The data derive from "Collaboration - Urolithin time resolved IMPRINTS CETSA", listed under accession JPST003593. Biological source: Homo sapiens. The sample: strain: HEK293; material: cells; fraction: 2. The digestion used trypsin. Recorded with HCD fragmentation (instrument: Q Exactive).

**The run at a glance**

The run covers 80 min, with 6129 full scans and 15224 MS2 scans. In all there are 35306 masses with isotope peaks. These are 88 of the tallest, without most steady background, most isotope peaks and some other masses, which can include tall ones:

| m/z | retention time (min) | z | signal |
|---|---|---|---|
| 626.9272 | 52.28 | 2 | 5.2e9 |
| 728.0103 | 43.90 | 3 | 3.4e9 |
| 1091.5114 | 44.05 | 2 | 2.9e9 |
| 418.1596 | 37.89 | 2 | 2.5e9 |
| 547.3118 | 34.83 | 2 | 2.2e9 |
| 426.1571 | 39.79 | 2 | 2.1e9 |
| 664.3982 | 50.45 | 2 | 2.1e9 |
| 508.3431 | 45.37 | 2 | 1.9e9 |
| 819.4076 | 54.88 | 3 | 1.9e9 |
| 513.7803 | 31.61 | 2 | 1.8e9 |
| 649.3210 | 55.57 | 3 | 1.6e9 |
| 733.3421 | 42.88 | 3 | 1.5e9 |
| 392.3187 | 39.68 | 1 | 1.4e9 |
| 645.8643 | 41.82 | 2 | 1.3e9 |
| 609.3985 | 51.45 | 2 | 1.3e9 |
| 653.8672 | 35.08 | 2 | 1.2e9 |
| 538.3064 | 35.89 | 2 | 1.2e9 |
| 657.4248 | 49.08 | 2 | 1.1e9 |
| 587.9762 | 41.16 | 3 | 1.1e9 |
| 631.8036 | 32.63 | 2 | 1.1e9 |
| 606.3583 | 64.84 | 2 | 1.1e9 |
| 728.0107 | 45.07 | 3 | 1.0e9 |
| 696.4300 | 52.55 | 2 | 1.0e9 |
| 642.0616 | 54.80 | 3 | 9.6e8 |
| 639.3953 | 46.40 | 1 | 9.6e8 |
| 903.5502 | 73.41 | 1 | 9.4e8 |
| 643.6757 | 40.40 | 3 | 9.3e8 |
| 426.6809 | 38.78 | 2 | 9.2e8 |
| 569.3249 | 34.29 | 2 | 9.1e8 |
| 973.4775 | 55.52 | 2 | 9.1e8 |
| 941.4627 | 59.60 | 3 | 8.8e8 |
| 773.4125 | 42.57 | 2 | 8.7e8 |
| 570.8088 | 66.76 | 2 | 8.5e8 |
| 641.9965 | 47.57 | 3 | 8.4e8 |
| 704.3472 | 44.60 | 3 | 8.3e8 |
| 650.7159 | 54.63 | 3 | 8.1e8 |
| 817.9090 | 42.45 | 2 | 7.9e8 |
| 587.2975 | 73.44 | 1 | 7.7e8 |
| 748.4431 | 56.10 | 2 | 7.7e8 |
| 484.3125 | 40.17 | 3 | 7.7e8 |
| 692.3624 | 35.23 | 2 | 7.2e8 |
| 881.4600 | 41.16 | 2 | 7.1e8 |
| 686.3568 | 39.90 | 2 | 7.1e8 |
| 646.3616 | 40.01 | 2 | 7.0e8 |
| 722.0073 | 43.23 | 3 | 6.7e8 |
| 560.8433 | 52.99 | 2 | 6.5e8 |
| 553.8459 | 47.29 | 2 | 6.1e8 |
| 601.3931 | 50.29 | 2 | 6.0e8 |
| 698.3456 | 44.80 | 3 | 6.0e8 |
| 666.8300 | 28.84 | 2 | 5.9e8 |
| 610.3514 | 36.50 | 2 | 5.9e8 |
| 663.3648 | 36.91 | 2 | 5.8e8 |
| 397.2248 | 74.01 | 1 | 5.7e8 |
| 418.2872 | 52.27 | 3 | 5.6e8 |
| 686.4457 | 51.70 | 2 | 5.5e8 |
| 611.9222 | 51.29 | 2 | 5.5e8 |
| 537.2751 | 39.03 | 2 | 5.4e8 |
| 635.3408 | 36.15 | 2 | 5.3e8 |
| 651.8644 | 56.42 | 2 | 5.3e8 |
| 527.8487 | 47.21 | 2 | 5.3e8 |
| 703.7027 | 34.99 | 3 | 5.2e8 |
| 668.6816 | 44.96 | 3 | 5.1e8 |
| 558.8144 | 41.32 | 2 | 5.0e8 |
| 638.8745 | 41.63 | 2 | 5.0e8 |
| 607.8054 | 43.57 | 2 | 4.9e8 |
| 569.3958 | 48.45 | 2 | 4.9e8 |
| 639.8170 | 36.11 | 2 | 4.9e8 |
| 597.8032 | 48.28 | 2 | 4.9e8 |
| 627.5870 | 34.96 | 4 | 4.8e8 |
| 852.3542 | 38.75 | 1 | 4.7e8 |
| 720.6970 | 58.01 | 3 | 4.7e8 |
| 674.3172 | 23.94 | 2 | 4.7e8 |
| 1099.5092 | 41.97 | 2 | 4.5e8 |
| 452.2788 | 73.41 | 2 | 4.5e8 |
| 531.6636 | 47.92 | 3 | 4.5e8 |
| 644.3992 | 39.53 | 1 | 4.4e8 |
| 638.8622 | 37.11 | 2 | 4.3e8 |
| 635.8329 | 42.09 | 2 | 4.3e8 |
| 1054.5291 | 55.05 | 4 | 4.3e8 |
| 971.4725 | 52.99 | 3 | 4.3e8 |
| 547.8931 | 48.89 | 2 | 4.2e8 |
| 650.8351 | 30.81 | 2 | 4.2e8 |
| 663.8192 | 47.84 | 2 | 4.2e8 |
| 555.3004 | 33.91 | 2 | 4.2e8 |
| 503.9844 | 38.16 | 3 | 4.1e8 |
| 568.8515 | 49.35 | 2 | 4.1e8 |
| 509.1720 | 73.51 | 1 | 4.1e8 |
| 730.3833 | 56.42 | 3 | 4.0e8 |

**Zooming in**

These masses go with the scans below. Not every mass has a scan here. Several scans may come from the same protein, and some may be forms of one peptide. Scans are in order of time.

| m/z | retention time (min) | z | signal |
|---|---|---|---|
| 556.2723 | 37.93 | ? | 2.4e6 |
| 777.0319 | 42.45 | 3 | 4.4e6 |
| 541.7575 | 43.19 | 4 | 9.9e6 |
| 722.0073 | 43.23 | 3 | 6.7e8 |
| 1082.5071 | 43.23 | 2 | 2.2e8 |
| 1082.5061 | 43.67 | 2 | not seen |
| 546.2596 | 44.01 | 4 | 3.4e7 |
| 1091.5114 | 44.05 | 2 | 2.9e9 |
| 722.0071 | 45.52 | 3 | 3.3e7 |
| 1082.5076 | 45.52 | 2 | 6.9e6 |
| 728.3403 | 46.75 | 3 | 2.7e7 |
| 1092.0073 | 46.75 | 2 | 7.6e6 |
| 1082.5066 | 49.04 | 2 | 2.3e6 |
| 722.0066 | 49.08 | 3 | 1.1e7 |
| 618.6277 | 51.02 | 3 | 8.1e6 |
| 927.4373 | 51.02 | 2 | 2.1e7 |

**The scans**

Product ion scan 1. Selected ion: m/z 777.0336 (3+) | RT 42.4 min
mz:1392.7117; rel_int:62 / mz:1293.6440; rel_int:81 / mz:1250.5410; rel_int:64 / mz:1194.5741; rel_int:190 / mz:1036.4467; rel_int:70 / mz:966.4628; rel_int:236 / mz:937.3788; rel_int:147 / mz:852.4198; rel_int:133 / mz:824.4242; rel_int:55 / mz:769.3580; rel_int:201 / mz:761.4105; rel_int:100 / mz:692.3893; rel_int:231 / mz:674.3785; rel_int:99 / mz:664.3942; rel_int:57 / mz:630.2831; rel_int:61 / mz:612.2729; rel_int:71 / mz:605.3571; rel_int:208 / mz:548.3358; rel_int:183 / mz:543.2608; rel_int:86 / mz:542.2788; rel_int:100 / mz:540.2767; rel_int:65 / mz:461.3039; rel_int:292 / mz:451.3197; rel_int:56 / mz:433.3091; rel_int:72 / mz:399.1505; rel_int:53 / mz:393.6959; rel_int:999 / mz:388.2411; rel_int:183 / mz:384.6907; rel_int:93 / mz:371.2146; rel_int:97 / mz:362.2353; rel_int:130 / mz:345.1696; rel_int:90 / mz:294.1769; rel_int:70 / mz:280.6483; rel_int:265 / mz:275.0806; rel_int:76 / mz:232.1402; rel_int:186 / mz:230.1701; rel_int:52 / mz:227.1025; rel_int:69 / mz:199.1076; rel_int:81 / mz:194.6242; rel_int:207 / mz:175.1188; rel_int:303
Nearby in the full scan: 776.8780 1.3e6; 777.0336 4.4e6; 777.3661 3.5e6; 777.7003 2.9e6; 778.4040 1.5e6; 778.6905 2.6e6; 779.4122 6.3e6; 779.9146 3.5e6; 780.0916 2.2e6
Likeliest peptide: [TMTpro]-GVSGSC[Carbamidomethyl]NIDVVC[Trioxidation]PEGDGRR (90%)
Annotated peaks:
mz:1392.7117; rel_int:62; label:b11 / mz:1293.6440; rel_int:81; label:b10 / mz:1250.5410; rel_int:64; label:y11 / mz:1194.5741; rel_int:190; label:b9 / mz:1036.4467; rel_int:70; label:y9 / mz:966.4628; rel_int:236; label:b7 / mz:937.3788; rel_int:147; label:y8 / mz:852.4198; rel_int:133; label:b6 / mz:824.4242; rel_int:55; label:a6 / mz:769.3580; rel_int:201; label:y7-NH3 / mz:761.4105; rel_int:100; label:none / mz:692.3893; rel_int:231; label:b5 / mz:674.3785; rel_int:99; label:b5-H2O / mz:664.3942; rel_int:57; label:a5 / mz:630.2831; rel_int:61; label:none / mz:612.2729; rel_int:71; label:int(PEGDGR) / mz:605.3571; rel_int:208; label:b4 / mz:548.3358; rel_int:183; label:b3 / mz:543.2608; rel_int:86; label:y5-NH3 / mz:542.2788; rel_int:100; label:y5-H2O / mz:540.2767; rel_int:65; label:none / mz:461.3039; rel_int:292; label:b2 / mz:451.3197; rel_int:56; label:none / mz:433.3091; rel_int:72; label:a2 / mz:399.1505; rel_int:53; label:int(PEGD) / mz:393.6959; rel_int:999; label:y7²⁺ / mz:388.2411; rel_int:183; label:y3 / mz:384.6907; rel_int:93; label:y7-H2O²⁺ / mz:371.2146; rel_int:97; label:y3-NH3 / mz:362.2353; rel_int:130; label:b1 / mz:345.1696; rel_int:90; label:y6²⁺ / mz:294.1769; rel_int:70; label:none / mz:280.6483; rel_int:265; label:y5²⁺ / mz:275.0806; rel_int:76; label:int(C[Carbamidomethyl]N) / mz:232.1402; rel_int:186; label:none / mz:230.1701; rel_int:52; label:none / mz:227.1025; rel_int:69; label:int(PE) / mz:199.1076; rel_int:81; label:int(PE-CO) / mz:194.6242; rel_int:207; label:y3²⁺ / mz:175.1188; rel_int:303; label:y1

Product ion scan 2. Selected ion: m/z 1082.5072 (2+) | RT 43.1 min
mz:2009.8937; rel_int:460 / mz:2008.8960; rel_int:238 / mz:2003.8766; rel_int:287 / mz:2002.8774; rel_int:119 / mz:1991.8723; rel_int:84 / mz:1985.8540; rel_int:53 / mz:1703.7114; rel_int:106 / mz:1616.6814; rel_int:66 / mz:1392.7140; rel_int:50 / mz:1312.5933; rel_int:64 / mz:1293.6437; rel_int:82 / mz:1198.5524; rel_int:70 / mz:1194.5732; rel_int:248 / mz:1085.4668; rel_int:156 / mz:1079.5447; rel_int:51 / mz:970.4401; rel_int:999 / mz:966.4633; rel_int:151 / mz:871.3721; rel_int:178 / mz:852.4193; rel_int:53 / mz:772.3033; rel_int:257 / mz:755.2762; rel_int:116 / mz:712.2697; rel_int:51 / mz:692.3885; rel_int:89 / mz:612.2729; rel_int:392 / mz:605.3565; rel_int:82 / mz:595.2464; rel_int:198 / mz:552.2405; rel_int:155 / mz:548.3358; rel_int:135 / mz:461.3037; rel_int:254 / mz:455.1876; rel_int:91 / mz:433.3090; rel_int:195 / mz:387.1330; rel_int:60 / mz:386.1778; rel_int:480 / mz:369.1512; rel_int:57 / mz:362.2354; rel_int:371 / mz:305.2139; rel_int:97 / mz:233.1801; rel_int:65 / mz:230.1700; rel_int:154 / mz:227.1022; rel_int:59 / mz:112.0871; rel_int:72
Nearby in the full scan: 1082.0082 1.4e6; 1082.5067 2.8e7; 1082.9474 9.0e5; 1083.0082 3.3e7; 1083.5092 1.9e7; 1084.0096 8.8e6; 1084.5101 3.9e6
Against scan 1, the neutral mass is about 165.08 Da lighter. Recurring here: that scan's b3, b4, b5, b6, b7, b9, b10 and b11. Shifted by that mass: that scan's y8 to 772.3033 (y7 here), y9 to 871.3721 (y8 here), y11 to 1085.4668 (y10 here).
Likeliest peptide: [TMTpro]-GVSGSC[Carbamidomethyl]NIDVVC[Carbamidomethyl]PEGD[Dehydrated]GR (85%)
Annotated peaks:
mz:2009.8937; rel_int:460; label:none / mz:2008.8960; rel_int:238; label:none / mz:2003.8766; rel_int:287; label:none / mz:2002.8774; rel_int:119; label:none / mz:1991.8723; rel_int:84; label:none / mz:1985.8540; rel_int:53; label:none / mz:1703.7114; rel_int:106; label:y16 / mz:1616.6814; rel_int:66; label:y15 / mz:1392.7140; rel_int:50; label:b11 / mz:1312.5933; rel_int:64; label:y12 / mz:1293.6437; rel_int:82; label:b10 / mz:1198.5524; rel_int:70; label:y11 / mz:1194.5732; rel_int:248; label:b9 / mz:1085.4668; rel_int:156; label:y10 / mz:1079.5447; rel_int:51; label:b8 / mz:970.4401; rel_int:999; label:y9 / mz:966.4633; rel_int:151; label:b7 / mz:871.3721; rel_int:178; label:y8 / mz:852.4193; rel_int:53; label:b6 / mz:772.3033; rel_int:257; label:y7 / mz:755.2762; rel_int:116; label:y7-NH3 / mz:712.2697; rel_int:51; label:none / mz:692.3885; rel_int:89; label:b5 / mz:612.2729; rel_int:392; label:y6 / mz:605.3565; rel_int:82; label:b4 / mz:595.2464; rel_int:198; label:y6-NH3 / mz:552.2405; rel_int:155; label:none / mz:548.3358; rel_int:135; label:b3 / mz:461.3037; rel_int:254; label:b2 / mz:455.1876; rel_int:91; label:none / mz:433.3090; rel_int:195; label:a2 / mz:387.1330; rel_int:60; label:int(C[Carbamidomethyl]PE) / mz:386.1778; rel_int:480; label:y4 / mz:369.1512; rel_int:57; label:y4-NH3 / mz:362.2354; rel_int:371; label:b1 / mz:305.2139; rel_int:97; label:cleaved tag / mz:233.1801; rel_int:65; label:none / mz:230.1700; rel_int:154; label:none / mz:227.1022; rel_int:59; label:int(PE) / mz:112.0871; rel_int:72; label:Imm-R-NH3

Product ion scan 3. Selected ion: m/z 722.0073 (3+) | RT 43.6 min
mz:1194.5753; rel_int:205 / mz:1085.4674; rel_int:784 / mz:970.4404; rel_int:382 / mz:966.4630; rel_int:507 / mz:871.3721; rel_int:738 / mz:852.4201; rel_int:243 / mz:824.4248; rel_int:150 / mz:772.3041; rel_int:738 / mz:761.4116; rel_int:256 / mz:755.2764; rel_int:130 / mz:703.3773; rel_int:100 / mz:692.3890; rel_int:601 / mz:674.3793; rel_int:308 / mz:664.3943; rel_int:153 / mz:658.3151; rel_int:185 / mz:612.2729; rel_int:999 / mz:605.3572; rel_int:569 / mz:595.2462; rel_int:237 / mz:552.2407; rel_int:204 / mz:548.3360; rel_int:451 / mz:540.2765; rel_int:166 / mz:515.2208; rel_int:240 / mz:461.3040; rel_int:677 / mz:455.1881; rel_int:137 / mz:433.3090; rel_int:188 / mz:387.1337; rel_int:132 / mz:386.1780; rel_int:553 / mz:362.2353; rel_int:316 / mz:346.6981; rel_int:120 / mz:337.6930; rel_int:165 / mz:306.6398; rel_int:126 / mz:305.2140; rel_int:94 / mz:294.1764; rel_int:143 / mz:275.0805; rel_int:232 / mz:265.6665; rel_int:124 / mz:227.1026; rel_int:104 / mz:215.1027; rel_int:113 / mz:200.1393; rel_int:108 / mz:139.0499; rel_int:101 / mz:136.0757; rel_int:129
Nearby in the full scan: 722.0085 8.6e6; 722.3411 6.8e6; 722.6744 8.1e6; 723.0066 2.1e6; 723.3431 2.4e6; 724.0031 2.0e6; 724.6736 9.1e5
The same neutral mass as scan 2, in a different charge state and at about the same time. Recurring here: scan 2's b7, b9, y4, y6, y7, y8, y9 and y10.
Likeliest peptide: [TMTpro]-GVSGSC[Carbamidomethyl]NIDVVC[Carbamidomethyl]PEGD[Dehydrated]GR (85%)
Annotated peaks:
mz:1194.5753; rel_int:205; label:b9 / mz:1085.4674; rel_int:784; label:y10 / mz:970.4404; rel_int:382; label:y9 / mz:966.4630; rel_int:507; label:b7 / mz:871.3721; rel_int:738; label:y8 / mz:852.4201; rel_int:243; label:b6 / mz:824.4248; rel_int:150; label:a6 / mz:772.3041; rel_int:738; label:y7 / mz:761.4116; rel_int:256; label:none / mz:755.2764; rel_int:130; label:y7-NH3 / mz:703.3773; rel_int:100; label:none / mz:692.3890; rel_int:601; label:b5 / mz:674.3793; rel_int:308; label:b5-H2O / mz:664.3943; rel_int:153; label:a5 / mz:658.3151; rel_int:185; label:none / mz:612.2729; rel_int:999; label:y6 / mz:605.3572; rel_int:569; label:b4 / mz:595.2462; rel_int:237; label:y6-NH3 / mz:552.2407; rel_int:204; label:none / mz:548.3360; rel_int:451; label:b3 / mz:540.2765; rel_int:166; label:none / mz:515.2208; rel_int:240; label:y5 / mz:461.3040; rel_int:677; label:b2 / mz:455.1881; rel_int:137; label:none / mz:433.3090; rel_int:188; label:a2 / mz:387.1337; rel_int:132; label:int(C[Carbamidomethyl]PE) / mz:386.1780; rel_int:553; label:y4 / mz:362.2353; rel_int:316; label:b1 / mz:346.6981; rel_int:120; label:none / mz:337.6930; rel_int:165; label:none / mz:306.6398; rel_int:126; label:y6²⁺ / mz:305.2140; rel_int:94; label:cleaved tag / mz:294.1764; rel_int:143; label:none / mz:275.0805; rel_int:232; label:int(C[Carbamidomethyl]N) / mz:265.6665; rel_int:124; label:none / mz:227.1026; rel_int:104; label:int(PE) / mz:215.1027; rel_int:113; label:int(DV) / mz:200.1393; rel_int:108; label:none / mz:139.0499; rel_int:101; label:none / mz:136.0757; rel_int:129; label:none

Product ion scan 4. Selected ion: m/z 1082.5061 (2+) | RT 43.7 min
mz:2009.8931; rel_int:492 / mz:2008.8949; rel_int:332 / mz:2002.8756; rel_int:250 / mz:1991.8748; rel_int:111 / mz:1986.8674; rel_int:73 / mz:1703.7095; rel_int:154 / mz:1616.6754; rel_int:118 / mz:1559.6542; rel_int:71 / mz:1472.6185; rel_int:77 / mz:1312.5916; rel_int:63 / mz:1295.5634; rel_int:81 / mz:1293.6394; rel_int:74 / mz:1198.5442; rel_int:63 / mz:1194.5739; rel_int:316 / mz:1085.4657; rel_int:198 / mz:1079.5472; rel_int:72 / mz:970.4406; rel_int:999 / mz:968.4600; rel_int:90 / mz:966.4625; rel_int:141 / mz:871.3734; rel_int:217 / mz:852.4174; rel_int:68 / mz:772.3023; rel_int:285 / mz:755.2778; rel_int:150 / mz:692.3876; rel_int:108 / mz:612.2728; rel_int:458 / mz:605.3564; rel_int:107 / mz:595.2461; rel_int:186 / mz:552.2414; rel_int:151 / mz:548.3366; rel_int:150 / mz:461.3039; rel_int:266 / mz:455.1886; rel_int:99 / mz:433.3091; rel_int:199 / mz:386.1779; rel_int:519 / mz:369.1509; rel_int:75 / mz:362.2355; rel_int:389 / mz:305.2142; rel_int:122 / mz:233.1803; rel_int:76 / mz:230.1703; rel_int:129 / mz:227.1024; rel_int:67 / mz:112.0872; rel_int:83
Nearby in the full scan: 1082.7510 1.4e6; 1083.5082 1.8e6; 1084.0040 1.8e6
The same precursor as scan 2. Recurring here: scan 2's y7, y8, y9, y10, y11, y12, y15 and y16.
Likeliest peptide: [TMTpro]-GVSGSC[Carbamidomethyl]NIDVVC[Carbamidomethyl]PEGD[Dehydrated]GR (85%)
Annotated peaks:
mz:2009.8931; rel_int:492; label:none / mz:2008.8949; rel_int:332; label:none / mz:2002.8756; rel_int:250; label:none / mz:1991.8748; rel_int:111; label:none / mz:1986.8674; rel_int:73; label:none / mz:1703.7095; rel_int:154; label:y16 / mz:1616.6754; rel_int:118; label:y15 / mz:1559.6542; rel_int:71; label:y14 / mz:1472.6185; rel_int:77; label:y13 / mz:1312.5916; rel_int:63; label:y12 / mz:1295.5634; rel_int:81; label:y12-NH3 / mz:1293.6394; rel_int:74; label:b10 / mz:1198.5442; rel_int:63; label:y11 / mz:1194.5739; rel_int:316; label:b9 / mz:1085.4657; rel_int:198; label:y10 / mz:1079.5472; rel_int:72; label:b8 / mz:970.4406; rel_int:999; label:y9 / mz:968.4600; rel_int:90; label:none / mz:966.4625; rel_int:141; label:b7 / mz:871.3734; rel_int:217; label:y8 / mz:852.4174; rel_int:68; label:b6 / mz:772.3023; rel_int:285; label:y7 / mz:755.2778; rel_int:150; label:y7-NH3 / mz:692.3876; rel_int:108; label:b5 / mz:612.2728; rel_int:458; label:y6 / mz:605.3564; rel_int:107; label:b4 / mz:595.2461; rel_int:186; label:y6-NH3 / mz:552.2414; rel_int:151; label:none / mz:548.3366; rel_int:150; label:b3 / mz:461.3039; rel_int:266; label:b2 / mz:455.1886; rel_int:99; label:none / mz:433.3091; rel_int:199; label:a2 / mz:386.1779; rel_int:519; label:y4 / mz:369.1509; rel_int:75; label:y4-NH3 / mz:362.2355; rel_int:389; label:b1 / mz:305.2142; rel_int:122; label:cleaved tag / mz:233.1803; rel_int:76; label:none / mz:230.1703; rel_int:129; label:none / mz:227.1024; rel_int:67; label:int(PE) / mz:112.0872; rel_int:83; label:Imm-R-NH3

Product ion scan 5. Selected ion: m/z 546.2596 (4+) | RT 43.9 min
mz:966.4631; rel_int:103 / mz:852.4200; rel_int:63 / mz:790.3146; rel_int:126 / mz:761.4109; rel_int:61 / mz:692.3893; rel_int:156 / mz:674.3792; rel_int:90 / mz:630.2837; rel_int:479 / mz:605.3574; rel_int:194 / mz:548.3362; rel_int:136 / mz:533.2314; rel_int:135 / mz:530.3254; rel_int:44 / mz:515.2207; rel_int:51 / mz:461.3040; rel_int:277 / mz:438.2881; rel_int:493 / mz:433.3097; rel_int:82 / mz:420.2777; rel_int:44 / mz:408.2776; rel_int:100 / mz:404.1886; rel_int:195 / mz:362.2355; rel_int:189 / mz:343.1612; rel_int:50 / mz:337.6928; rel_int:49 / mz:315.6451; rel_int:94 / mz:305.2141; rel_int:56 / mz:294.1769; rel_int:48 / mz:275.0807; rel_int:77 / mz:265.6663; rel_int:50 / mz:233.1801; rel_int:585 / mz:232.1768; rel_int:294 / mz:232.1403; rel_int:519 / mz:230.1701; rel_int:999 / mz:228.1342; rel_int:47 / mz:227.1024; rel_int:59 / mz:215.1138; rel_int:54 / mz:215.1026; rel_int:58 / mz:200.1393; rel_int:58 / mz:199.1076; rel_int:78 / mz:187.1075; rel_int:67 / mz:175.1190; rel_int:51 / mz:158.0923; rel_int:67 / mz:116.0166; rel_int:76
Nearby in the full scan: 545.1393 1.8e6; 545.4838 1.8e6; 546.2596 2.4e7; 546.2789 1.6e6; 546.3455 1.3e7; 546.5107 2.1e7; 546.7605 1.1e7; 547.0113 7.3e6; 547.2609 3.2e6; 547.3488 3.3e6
Against scan 3, this peptide measures about 18.01 Da heavier. Shared peaks include that scan's b1, b2, b3, b4, b5, b6 and b7. Shifted by that mass, divided by the ion's charge: that scan's y4 to 404.1886, y5 to 533.2314, y6 to 630.2837, y6²⁺ to 315.6451, y7 to 790.3146.
Likeliest peptide: [TMTpro]-GVSGSC[Carbamidomethyl]NIDVVC[Carbamidomethyl]PEGDGR (99%)
Annotated peaks:
mz:966.4631; rel_int:103; label:b7 / mz:852.4200; rel_int:63; label:b6 / mz:790.3146; rel_int:126; label:y7 / mz:761.4109; rel_int:61; label:none / mz:692.3893; rel_int:156; label:b5 / mz:674.3792; rel_int:90; label:b5-H2O / mz:630.2837; rel_int:479; label:y6 / mz:605.3574; rel_int:194; label:b4 / mz:548.3362; rel_int:136; label:b3 / mz:533.2314; rel_int:135; label:y5 / mz:530.3254; rel_int:44; label:b3-H2O / mz:515.2207; rel_int:51; label:y5-H2O / mz:461.3040; rel_int:277; label:b2 / mz:438.2881; rel_int:493; label:none / mz:433.3097; rel_int:82; label:a2 / mz:420.2777; rel_int:44; label:none / mz:408.2776; rel_int:100; label:none / mz:404.1886; rel_int:195; label:y4 / mz:362.2355; rel_int:189; label:b1 / mz:343.1612; rel_int:50; label:int(NID) / mz:337.6928; rel_int:49; label:none / mz:315.6451; rel_int:94; label:y6²⁺ / mz:305.2141; rel_int:56; label:cleaved tag / mz:294.1769; rel_int:48; label:none / mz:275.0807; rel_int:77; label:int(C[Carbamidomethyl]N) / mz:265.6663; rel_int:50; label:none / mz:233.1801; rel_int:585; label:none / mz:232.1768; rel_int:294; label:none / mz:232.1403; rel_int:519; label:y2 / mz:230.1701; rel_int:999; label:none / mz:228.1342; rel_int:47; label:int(NI) / mz:227.1024; rel_int:59; label:int(PE) / mz:215.1138; rel_int:54; label:y2-NH3 / mz:215.1026; rel_int:58; label:int(DV) / mz:200.1393; rel_int:58; label:int(NI-CO) / mz:199.1076; rel_int:78; label:int(PE-CO) / mz:187.1075; rel_int:67; label:int(VS) / mz:175.1190; rel_int:51; label:y1 / mz:158.0923; rel_int:67; label:y1-NH3 / mz:116.0166; rel_int:76; label:none

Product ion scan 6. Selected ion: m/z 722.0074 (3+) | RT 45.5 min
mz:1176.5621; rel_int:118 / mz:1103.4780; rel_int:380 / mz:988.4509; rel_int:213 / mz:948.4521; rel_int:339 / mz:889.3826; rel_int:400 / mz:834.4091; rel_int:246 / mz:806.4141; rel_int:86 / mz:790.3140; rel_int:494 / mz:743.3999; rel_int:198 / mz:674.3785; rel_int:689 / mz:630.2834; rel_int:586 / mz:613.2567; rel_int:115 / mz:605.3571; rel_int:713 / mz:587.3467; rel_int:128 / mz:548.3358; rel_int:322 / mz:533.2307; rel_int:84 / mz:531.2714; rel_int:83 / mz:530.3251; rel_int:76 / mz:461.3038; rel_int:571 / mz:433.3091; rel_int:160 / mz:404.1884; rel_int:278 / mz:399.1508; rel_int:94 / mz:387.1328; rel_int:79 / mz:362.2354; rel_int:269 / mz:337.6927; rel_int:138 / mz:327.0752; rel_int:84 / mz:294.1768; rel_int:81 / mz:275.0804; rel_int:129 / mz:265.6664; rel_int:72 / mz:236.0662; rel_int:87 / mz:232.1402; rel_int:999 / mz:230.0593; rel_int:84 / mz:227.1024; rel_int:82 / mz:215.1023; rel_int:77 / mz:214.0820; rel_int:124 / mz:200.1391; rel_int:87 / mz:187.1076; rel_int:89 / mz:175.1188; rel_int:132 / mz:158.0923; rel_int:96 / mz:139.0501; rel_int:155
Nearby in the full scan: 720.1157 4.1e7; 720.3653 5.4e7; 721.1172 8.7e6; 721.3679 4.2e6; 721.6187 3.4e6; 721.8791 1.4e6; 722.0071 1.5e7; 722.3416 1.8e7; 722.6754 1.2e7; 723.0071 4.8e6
Same precursor as scan 3, but 2 min later. A modification may sit on another residue here, which would move the fragments between the two sites. The peaks in common include that scan's b1, b2, b3 and b4.
Likeliest peptide: [TMTpro]-GVSGS[Dehydrated]C[Carbamidomethyl]NIDVVC[Carbamidomethyl]PEGDGR (80%); [TMTpro]-GVS[Dehydrated]GSC[Carbamidomethyl]NIDVVC[Carbamidomethyl]PEGDGR (10%)
The site of the modification is ambiguous.
Annotated peaks, assuming the first:
mz:1176.5621; rel_int:118; label:b9 / mz:1103.4780; rel_int:380; label:y10 / mz:988.4509; rel_int:213; label:y9 / mz:948.4521; rel_int:339; label:b7 / mz:889.3826; rel_int:400; label:y8 / mz:834.4091; rel_int:246; label:b6 / mz:806.4141; rel_int:86; label:a6 / mz:790.3140; rel_int:494; label:y7 / mz:743.3999; rel_int:198; label:none / mz:674.3785; rel_int:689; label:b5 / mz:630.2834; rel_int:586; label:y6 / mz:613.2567; rel_int:115; label:y6-NH3 / mz:605.3571; rel_int:713; label:b4 / mz:587.3467; rel_int:128; label:b4-H2O / mz:548.3358; rel_int:322; label:b3 / mz:533.2307; rel_int:84; label:y5 / mz:531.2714; rel_int:83; label:none / mz:530.3251; rel_int:76; label:b3-H2O / mz:461.3038; rel_int:571; label:b2 / mz:433.3091; rel_int:160; label:a2 / mz:404.1884; rel_int:278; label:y4 / mz:399.1508; rel_int:94; label:int(PEGD) / mz:387.1328; rel_int:79; label:int(C[Carbamidomethyl]PE) / mz:362.2354; rel_int:269; label:b1 / mz:337.6927; rel_int:138; label:none / mz:327.0752; rel_int:84; label:none / mz:294.1768; rel_int:81; label:none / mz:275.0804; rel_int:129; label:int(C[Carbamidomethyl]N) / mz:265.6664; rel_int:72; label:none / mz:236.0662; rel_int:87; label:none / mz:232.1402; rel_int:999; label:y2 / mz:230.0593; rel_int:84; label:int(S[Dehydrated]C[Carbamidomethyl]) / mz:227.1024; rel_int:82; label:int(PE) / mz:215.1023; rel_int:77; label:int(DV) / mz:214.0820; rel_int:124; label:int(SGS[Dehydrated]) / mz:200.1391; rel_int:87; label:none / mz:187.1076; rel_int:89; label:int(VS) / mz:175.1188; rel_int:132; label:y1 / mz:158.0923; rel_int:96; label:y1-NH3 / mz:139.0501; rel_int:155; label:none

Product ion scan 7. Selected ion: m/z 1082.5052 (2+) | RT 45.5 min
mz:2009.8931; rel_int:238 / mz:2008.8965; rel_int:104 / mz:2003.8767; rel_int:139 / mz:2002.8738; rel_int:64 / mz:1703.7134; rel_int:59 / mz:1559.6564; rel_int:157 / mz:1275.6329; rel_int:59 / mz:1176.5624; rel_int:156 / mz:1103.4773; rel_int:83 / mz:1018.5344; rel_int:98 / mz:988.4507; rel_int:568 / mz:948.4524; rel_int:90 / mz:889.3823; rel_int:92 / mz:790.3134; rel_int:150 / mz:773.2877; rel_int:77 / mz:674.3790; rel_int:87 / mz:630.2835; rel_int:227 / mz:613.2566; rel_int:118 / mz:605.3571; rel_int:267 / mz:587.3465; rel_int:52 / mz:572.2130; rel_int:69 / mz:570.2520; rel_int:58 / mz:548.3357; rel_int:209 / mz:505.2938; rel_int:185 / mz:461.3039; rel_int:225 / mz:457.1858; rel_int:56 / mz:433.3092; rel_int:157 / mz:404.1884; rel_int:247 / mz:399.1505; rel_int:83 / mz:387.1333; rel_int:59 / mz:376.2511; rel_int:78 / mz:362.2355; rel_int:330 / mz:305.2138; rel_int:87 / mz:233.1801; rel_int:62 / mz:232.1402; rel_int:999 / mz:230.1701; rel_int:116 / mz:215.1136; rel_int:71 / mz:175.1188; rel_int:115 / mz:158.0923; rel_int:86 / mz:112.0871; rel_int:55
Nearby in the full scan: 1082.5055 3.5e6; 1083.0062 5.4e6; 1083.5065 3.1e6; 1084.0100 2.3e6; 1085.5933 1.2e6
Same precursor as scan 4, but 2 min later. A modification may sit on another residue here, which would move the fragments between the two sites. Recurring here: that scan's b1, b2, b3, b4, y14 and y16.
Likeliest peptide: [TMTpro]-GVSGS[Dehydrated]C[Carbamidomethyl]NIDVVC[Carbamidomethyl]PEGDGR (90%)
Annotated peaks:
mz:2009.8931; rel_int:238; label:none / mz:2008.8965; rel_int:104; label:none / mz:2003.8767; rel_int:139; label:none / mz:2002.8738; rel_int:64; label:none / mz:1703.7134; rel_int:59; label:y16 / mz:1559.6564; rel_int:157; label:y14 / mz:1275.6329; rel_int:59; label:b10 / mz:1176.5624; rel_int:156; label:b9 / mz:1103.4773; rel_int:83; label:y10 / mz:1018.5344; rel_int:98; label:none / mz:988.4507; rel_int:568; label:y9 / mz:948.4524; rel_int:90; label:b7 / mz:889.3823; rel_int:92; label:y8 / mz:790.3134; rel_int:150; label:y7 / mz:773.2877; rel_int:77; label:y7-NH3 / mz:674.3790; rel_int:87; label:b5 / mz:630.2835; rel_int:227; label:y6 / mz:613.2566; rel_int:118; label:y6-NH3 / mz:605.3571; rel_int:267; label:b4 / mz:587.3465; rel_int:52; label:b4-H2O / mz:572.2130; rel_int:69; label:none / mz:570.2520; rel_int:58; label:none / mz:548.3357; rel_int:209; label:b3 / mz:505.2938; rel_int:185; label:none / mz:461.3039; rel_int:225; label:b2 / mz:457.1858; rel_int:56; label:int(S[Dehydrated]C[Carbamidomethyl]NI) / mz:433.3092; rel_int:157; label:a2 / mz:404.1884; rel_int:247; label:y4 / mz:399.1505; rel_int:83; label:int(PEGD) / mz:387.1333; rel_int:59; label:int(C[Carbamidomethyl]PE) / mz:376.2511; rel_int:78; label:none / mz:362.2355; rel_int:330; label:b1 / mz:305.2138; rel_int:87; label:cleaved tag / mz:233.1801; rel_int:62; label:none / mz:232.1402; rel_int:999; label:y2 / mz:230.1701; rel_int:116; label:none / mz:215.1136; rel_int:71; label:y2-NH3 / mz:175.1188; rel_int:115; label:y1 / mz:158.0923; rel_int:86; label:y1-NH3 / mz:112.0871; rel_int:55; label:Imm-R-NH3

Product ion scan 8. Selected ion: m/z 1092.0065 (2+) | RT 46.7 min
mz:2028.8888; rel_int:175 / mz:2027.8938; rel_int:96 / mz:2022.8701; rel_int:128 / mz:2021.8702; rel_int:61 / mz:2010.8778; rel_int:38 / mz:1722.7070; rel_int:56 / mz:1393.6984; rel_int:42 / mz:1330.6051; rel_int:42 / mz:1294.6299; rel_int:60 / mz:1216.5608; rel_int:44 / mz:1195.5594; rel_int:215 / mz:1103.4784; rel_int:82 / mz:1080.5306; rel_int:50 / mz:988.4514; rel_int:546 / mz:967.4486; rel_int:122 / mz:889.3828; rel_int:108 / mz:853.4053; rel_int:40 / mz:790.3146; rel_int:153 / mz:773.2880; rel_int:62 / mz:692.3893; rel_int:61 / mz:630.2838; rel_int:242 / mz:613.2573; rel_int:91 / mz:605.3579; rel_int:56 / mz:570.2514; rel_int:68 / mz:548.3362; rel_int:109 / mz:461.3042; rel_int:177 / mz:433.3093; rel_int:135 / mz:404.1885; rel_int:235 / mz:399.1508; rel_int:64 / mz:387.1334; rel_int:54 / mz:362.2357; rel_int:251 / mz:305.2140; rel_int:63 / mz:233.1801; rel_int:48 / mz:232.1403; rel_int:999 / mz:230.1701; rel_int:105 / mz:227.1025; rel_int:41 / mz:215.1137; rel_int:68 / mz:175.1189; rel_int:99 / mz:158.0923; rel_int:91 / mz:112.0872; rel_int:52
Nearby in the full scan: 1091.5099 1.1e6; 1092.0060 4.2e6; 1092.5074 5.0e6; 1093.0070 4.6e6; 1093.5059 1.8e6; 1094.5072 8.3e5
Against scan 5, the neutral mass is about 0.99 Da heavier. Recurring here: scan 5's b3, b4, b5, y1, y2, y4, y6 and y7. Moved by the same mass: scan 5's b7 to 967.4486.
Likeliest peptide: [TMTpro]-GVSGSC[Carbamidomethyl]N[Deamidated]IDVVC[Carbamidomethyl]PEGDGR (90%)
Annotated peaks:
mz:2028.8888; rel_int:175; label:none / mz:2027.8938; rel_int:96; label:none / mz:2022.8701; rel_int:128; label:none / mz:2021.8702; rel_int:61; label:none / mz:2010.8778; rel_int:38; label:none / mz:1722.7070; rel_int:56; label:y16 / mz:1393.6984; rel_int:42; label:b11 / mz:1330.6051; rel_int:42; label:none / mz:1294.6299; rel_int:60; label:b10 / mz:1216.5608; rel_int:44; label:y11 / mz:1195.5594; rel_int:215; label:b9 / mz:1103.4784; rel_int:82; label:y10 / mz:1080.5306; rel_int:50; label:b8 / mz:988.4514; rel_int:546; label:y9 / mz:967.4486; rel_int:122; label:b7 / mz:889.3828; rel_int:108; label:y8 / mz:853.4053; rel_int:40; label:none / mz:790.3146; rel_int:153; label:y7 / mz:773.2880; rel_int:62; label:y7-NH3 / mz:692.3893; rel_int:61; label:b5 / mz:630.2838; rel_int:242; label:y6 / mz:613.2573; rel_int:91; label:y6-NH3 / mz:605.3579; rel_int:56; label:b4 / mz:570.2514; rel_int:68; label:none / mz:548.3362; rel_int:109; label:b3 / mz:461.3042; rel_int:177; label:b2 / mz:433.3093; rel_int:135; label:a2 / mz:404.1885; rel_int:235; label:y4 / mz:399.1508; rel_int:64; label:int(PEGD) / mz:387.1334; rel_int:54; label:int(C[Carbamidomethyl]PE) / mz:362.2357; rel_int:251; label:b1 / mz:305.2140; rel_int:63; label:cleaved tag / mz:233.1801; rel_int:48; label:none / mz:232.1403; rel_int:999; label:y2 / mz:230.1701; rel_int:105; label:none / mz:227.1025; rel_int:41; label:int(PE) / mz:215.1137; rel_int:68; label:y2-NH3 / mz:175.1189; rel_int:99; label:y1 / mz:158.0923; rel_int:91; label:y1-NH3 / mz:112.0872; rel_int:52; label:Imm-R-NH3

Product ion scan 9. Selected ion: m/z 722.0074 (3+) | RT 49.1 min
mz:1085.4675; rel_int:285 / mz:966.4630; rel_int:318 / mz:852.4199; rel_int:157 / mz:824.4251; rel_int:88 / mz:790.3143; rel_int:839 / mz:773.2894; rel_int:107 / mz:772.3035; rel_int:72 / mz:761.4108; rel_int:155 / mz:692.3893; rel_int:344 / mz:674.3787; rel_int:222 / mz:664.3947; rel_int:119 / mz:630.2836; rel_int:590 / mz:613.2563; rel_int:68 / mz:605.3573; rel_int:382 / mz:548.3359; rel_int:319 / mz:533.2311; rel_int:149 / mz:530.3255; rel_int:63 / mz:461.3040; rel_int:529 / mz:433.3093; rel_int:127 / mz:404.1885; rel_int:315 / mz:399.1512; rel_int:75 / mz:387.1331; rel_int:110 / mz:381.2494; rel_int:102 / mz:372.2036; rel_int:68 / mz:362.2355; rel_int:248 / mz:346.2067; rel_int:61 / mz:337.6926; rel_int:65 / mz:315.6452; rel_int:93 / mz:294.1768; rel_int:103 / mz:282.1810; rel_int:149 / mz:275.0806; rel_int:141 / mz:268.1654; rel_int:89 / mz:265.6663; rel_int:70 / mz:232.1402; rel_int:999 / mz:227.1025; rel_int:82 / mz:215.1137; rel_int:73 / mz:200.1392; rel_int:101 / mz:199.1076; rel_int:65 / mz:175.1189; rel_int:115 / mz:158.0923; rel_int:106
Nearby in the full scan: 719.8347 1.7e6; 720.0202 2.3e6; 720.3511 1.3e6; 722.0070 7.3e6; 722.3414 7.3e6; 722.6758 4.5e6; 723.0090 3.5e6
Same precursor as scan 3, but 5 min later. A modification may sit on another residue here, which would move the fragments between the two sites. Recurring here: scan 3's b1, b2, b3, b4, b5, b6, b7 and y10.
Likeliest peptide: [TMTpro]-GVSGSC[Carbamidomethyl]NID[Dehydrated]VVC[Carbamidomethyl]PEGDGR (85%)
Annotated peaks:
mz:1085.4675; rel_int:285; label:y10 / mz:966.4630; rel_int:318; label:b7 / mz:852.4199; rel_int:157; label:b6 / mz:824.4251; rel_int:88; label:a6 / mz:790.3143; rel_int:839; label:y7 / mz:773.2894; rel_int:107; label:y7-NH3 / mz:772.3035; rel_int:72; label:y7-H2O / mz:761.4108; rel_int:155; label:none / mz:692.3893; rel_int:344; label:b5 / mz:674.3787; rel_int:222; label:b5-H2O / mz:664.3947; rel_int:119; label:a5 / mz:630.2836; rel_int:590; label:y6 / mz:613.2563; rel_int:68; label:y6-NH3 / mz:605.3573; rel_int:382; label:b4 / mz:548.3359; rel_int:319; label:b3 / mz:533.2311; rel_int:149; label:y5 / mz:530.3255; rel_int:63; label:b3-H2O / mz:461.3040; rel_int:529; label:b2 / mz:433.3093; rel_int:127; label:a2 / mz:404.1885; rel_int:315; label:y4 / mz:399.1512; rel_int:75; label:int(PEGD) / mz:387.1331; rel_int:110; label:int(C[Carbamidomethyl]PE) / mz:381.2494; rel_int:102; label:none / mz:372.2036; rel_int:68; label:none / mz:362.2355; rel_int:248; label:b1 / mz:346.2067; rel_int:61; label:none / mz:337.6926; rel_int:65; label:none / mz:315.6452; rel_int:93; label:y6²⁺ / mz:294.1768; rel_int:103; label:none / mz:282.1810; rel_int:149; label:none / mz:275.0806; rel_int:141; label:int(C[Carbamidomethyl]N) / mz:268.1654; rel_int:89; label:none / mz:265.6663; rel_int:70; label:none / mz:232.1402; rel_int:999; label:y2 / mz:227.1025; rel_int:82; label:int(PE) / mz:215.1137; rel_int:73; label:y2-NH3 / mz:200.1392; rel_int:101; label:none / mz:199.1076; rel_int:65; label:int(PE-CO) / mz:175.1189; rel_int:115; label:y1 / mz:158.0923; rel_int:106; label:y1-NH3

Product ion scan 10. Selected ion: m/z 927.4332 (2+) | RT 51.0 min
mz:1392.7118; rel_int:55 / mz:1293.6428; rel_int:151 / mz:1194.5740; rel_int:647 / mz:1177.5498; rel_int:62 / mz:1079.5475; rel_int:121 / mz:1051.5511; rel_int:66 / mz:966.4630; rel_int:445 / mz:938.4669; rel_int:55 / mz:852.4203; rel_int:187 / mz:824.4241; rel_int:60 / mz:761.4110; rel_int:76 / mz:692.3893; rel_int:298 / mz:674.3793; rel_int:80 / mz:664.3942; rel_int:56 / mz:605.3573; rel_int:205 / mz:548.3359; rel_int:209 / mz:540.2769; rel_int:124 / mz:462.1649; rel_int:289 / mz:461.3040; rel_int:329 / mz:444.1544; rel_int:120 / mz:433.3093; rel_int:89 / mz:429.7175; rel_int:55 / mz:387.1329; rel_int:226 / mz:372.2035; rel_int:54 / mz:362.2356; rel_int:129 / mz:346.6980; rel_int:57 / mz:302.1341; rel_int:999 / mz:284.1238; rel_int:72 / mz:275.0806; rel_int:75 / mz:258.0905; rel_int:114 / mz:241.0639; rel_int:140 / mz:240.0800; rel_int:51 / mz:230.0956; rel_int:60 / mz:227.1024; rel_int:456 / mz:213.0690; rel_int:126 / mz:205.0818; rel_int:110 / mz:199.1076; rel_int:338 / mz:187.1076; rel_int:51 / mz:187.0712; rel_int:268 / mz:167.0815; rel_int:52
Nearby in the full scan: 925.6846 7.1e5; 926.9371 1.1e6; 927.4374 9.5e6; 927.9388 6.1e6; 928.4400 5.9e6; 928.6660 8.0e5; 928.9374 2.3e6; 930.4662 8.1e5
Relative to scan 5, the neutral mass is about 328.16 Da lighter. Recurring here: that scan's b1, b2, b3, b4, b5, b6 and b7. Moved by the same mass: that scan's y6 to 302.1341 (y3 here), y7 to 462.1649 (y4 here).
Likeliest peptide: [TMTpro]-GVSGSC[Carbamidomethyl]NIDVVC[Carbamidomethyl]PEG (99%)
Annotated peaks:
mz:1392.7118; rel_int:55; label:b11 / mz:1293.6428; rel_int:151; label:b10 / mz:1194.5740; rel_int:647; label:b9 / mz:1177.5498; rel_int:62; label:b9-NH3 / mz:1079.5475; rel_int:121; label:b8 / mz:1051.5511; rel_int:66; label:a8 / mz:966.4630; rel_int:445; label:b7 / mz:938.4669; rel_int:55; label:a7 / mz:852.4203; rel_int:187; label:b6 / mz:824.4241; rel_int:60; label:a6 / mz:761.4110; rel_int:76; label:none / mz:692.3893; rel_int:298; label:b5 / mz:674.3793; rel_int:80; label:b5-H2O / mz:664.3942; rel_int:56; label:a5 / mz:605.3573; rel_int:205; label:b4 / mz:548.3359; rel_int:209; label:b3 / mz:540.2769; rel_int:124; label:none / mz:462.1649; rel_int:289; label:y4 / mz:461.3040; rel_int:329; label:b2 / mz:444.1544; rel_int:120; label:y4-H2O / mz:433.3093; rel_int:89; label:a2 / mz:429.7175; rel_int:55; label:none / mz:387.1329; rel_int:226; label:int(C[Carbamidomethyl]PE) / mz:372.2035; rel_int:54; label:none / mz:362.2356; rel_int:129; label:b1 / mz:346.6980; rel_int:57; label:none / mz:302.1341; rel_int:999; label:y3 / mz:284.1238; rel_int:72; label:y3-H2O / mz:275.0806; rel_int:75; label:int(C[Carbamidomethyl]N) / mz:258.0905; rel_int:114; label:int(C[Carbamidomethyl]P) / mz:241.0639; rel_int:140; label:none / mz:240.0800; rel_int:51; label:none / mz:230.0956; rel_int:60; label:int(C[Carbamidomethyl]P-CO) / mz:227.1024; rel_int:456; label:int(PE) / mz:213.0690; rel_int:126; label:none / mz:205.0818; rel_int:110; label:y2 / mz:199.1076; rel_int:338; label:int(PE-CO) / mz:187.1076; rel_int:51; label:int(VS) / mz:187.0712; rel_int:268; label:y2-H2O / mz:167.0815; rel_int:52; label:none

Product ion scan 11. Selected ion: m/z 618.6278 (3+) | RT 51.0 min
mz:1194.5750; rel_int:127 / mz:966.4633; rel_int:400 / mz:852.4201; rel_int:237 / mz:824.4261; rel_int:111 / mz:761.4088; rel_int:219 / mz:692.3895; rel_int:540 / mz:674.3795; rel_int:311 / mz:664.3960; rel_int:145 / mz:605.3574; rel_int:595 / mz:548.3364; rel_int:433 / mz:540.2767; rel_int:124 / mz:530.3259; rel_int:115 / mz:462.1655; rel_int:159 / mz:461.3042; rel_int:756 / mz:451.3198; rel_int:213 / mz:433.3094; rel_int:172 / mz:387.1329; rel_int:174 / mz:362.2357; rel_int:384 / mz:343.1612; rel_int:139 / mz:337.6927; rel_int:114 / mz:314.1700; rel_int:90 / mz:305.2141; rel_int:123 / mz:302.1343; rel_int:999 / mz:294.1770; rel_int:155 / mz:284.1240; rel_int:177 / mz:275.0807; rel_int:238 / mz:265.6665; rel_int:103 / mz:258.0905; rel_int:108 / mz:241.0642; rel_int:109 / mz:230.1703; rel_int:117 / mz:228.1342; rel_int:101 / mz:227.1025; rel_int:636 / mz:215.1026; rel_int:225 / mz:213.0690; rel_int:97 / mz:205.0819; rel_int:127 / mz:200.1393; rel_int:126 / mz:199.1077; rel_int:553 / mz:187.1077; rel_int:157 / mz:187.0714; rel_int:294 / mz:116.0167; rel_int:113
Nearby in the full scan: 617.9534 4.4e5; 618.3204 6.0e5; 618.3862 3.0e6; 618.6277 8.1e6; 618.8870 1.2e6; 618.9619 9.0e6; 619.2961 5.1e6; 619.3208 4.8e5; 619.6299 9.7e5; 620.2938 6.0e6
Same neutral mass as scan 10, in a different charge state and at about the same time. Shared peaks include that scan's b4, b5, b6, b7, b9, y2, y3 and y4.
Likeliest peptide: [TMTpro]-GVSGSC[Carbamidomethyl]NIDVVC[Carbamidomethyl]PEG (99%)
Annotated peaks:
mz:1194.5750; rel_int:127; label:b9 / mz:966.4633; rel_int:400; label:b7 / mz:852.4201; rel_int:237; label:b6 / mz:824.4261; rel_int:111; label:a6 / mz:761.4088; rel_int:219; label:none / mz:692.3895; rel_int:540; label:b5 / mz:674.3795; rel_int:311; label:b5-H2O / mz:664.3960; rel_int:145; label:a5 / mz:605.3574; rel_int:595; label:b4 / mz:548.3364; rel_int:433; label:b3 / mz:540.2767; rel_int:124; label:none / mz:530.3259; rel_int:115; label:b3-H2O / mz:462.1655; rel_int:159; label:y4 / mz:461.3042; rel_int:756; label:b2 / mz:451.3198; rel_int:213; label:none / mz:433.3094; rel_int:172; label:a2 / mz:387.1329; rel_int:174; label:int(C[Carbamidomethyl]PE) / mz:362.2357; rel_int:384; label:b1 / mz:343.1612; rel_int:139; label:int(NID) / mz:337.6927; rel_int:114; label:none / mz:314.1700; rel_int:90; label:int(DVV) / mz:305.2141; rel_int:123; label:cleaved tag / mz:302.1343; rel_int:999; label:y3 / mz:294.1770; rel_int:155; label:none / mz:284.1240; rel_int:177; label:y3-H2O / mz:275.0807; rel_int:238; label:int(C[Carbamidomethyl]N) / mz:265.6665; rel_int:103; label:none / mz:258.0905; rel_int:108; label:int(C[Carbamidomethyl]P) / mz:241.0642; rel_int:109; label:none / mz:230.1703; rel_int:117; label:none / mz:228.1342; rel_int:101; label:int(NI) / mz:227.1025; rel_int:636; label:int(PE) / mz:215.1026; rel_int:225; label:int(DV) / mz:213.0690; rel_int:97; label:none / mz:205.0819; rel_int:127; label:y2 / mz:200.1393; rel_int:126; label:int(NI-CO) / mz:199.1077; rel_int:553; label:int(PE-CO) / mz:187.1077; rel_int:157; label:int(VS) / mz:187.0714; rel_int:294; label:y2-H2O / mz:116.0167; rel_int:113; label:none

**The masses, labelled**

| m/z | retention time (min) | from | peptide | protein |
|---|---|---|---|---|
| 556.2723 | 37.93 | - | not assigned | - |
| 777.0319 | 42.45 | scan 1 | [TMTpro]-GVSGSC[Carbamidomethyl]NIDVVC[Trioxidation]PEGDGRR | Protease 1 (P15636) of Achromobacter lyticus, a contaminant |
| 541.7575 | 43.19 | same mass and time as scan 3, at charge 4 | [TMTpro]-GVSGSC[Carbamidomethyl]NIDVVC[Carbamidomethyl]PEGD[Dehydrated]GR | Protease 1 (P15636) of Achromobacter lyticus, a contaminant |
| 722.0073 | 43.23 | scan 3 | [TMTpro]-GVSGSC[Carbamidomethyl]NIDVVC[Carbamidomethyl]PEGD[Dehydrated]GR | Protease 1 (P15636) of Achromobacter lyticus, a contaminant |
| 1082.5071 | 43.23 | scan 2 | [TMTpro]-GVSGSC[Carbamidomethyl]NIDVVC[Carbamidomethyl]PEGD[Dehydrated]GR | Protease 1 (P15636) of Achromobacter lyticus, a contaminant |
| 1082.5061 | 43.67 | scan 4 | [TMTpro]-GVSGSC[Carbamidomethyl]NIDVVC[Carbamidomethyl]PEGD[Dehydrated]GR | Protease 1 (P15636) of Achromobacter lyticus, a contaminant |
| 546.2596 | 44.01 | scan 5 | [TMTpro]-GVSGSC[Carbamidomethyl]NIDVVC[Carbamidomethyl]PEGDGR | Protease 1 (P15636) of Achromobacter lyticus, a contaminant |
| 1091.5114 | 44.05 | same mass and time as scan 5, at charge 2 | [TMTpro]-GVSGSC[Carbamidomethyl]NIDVVC[Carbamidomethyl]PEGDGR | Protease 1 (P15636) of Achromobacter lyticus, a contaminant |
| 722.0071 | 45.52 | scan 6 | [TMTpro]-GVSGS[Dehydrated]C[Carbamidomethyl]NIDVVC[Carbamidomethyl]PEGDGR (site uncertain) | Protease 1 (P15636) of Achromobacter lyticus, a contaminant |
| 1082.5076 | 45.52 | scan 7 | [TMTpro]-GVSGS[Dehydrated]C[Carbamidomethyl]NIDVVC[Carbamidomethyl]PEGDGR | Protease 1 (P15636) of Achromobacter lyticus, a contaminant |
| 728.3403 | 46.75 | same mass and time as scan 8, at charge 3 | [TMTpro]-GVSGSC[Carbamidomethyl]N[Deamidated]IDVVC[Carbamidomethyl]PEGDGR | Protease 1 (P15636) of Achromobacter lyticus, a contaminant |
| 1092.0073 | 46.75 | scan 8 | [TMTpro]-GVSGSC[Carbamidomethyl]N[Deamidated]IDVVC[Carbamidomethyl]PEGDGR | Protease 1 (P15636) of Achromobacter lyticus, a contaminant |
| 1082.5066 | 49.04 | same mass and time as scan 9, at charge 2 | [TMTpro]-GVSGSC[Carbamidomethyl]NID[Dehydrated]VVC[Carbamidomethyl]PEGDGR | Protease 1 (P15636) of Achromobacter lyticus, a contaminant |
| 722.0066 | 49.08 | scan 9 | [TMTpro]-GVSGSC[Carbamidomethyl]NID[Dehydrated]VVC[Carbamidomethyl]PEGDGR | Protease 1 (P15636) of Achromobacter lyticus, a contaminant |
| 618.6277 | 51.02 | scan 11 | [TMTpro]-GVSGSC[Carbamidomethyl]NIDVVC[Carbamidomethyl]PEG | Protease 1 (P15636) of Achromobacter lyticus, a contaminant |
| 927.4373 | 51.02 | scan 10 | [TMTpro]-GVSGSC[Carbamidomethyl]NIDVVC[Carbamidomethyl]PEG | Protease 1 (P15636) of Achromobacter lyticus, a contaminant |

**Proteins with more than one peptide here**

- Scans 1, 2, 3, 4, 5, 6, 7, 8, 9, 10 and 11: 3 peptides of Protease 1 (P15636, Achromobacter lyticus), a common contaminant. These scans cover residues 206-224 of its 653 residues.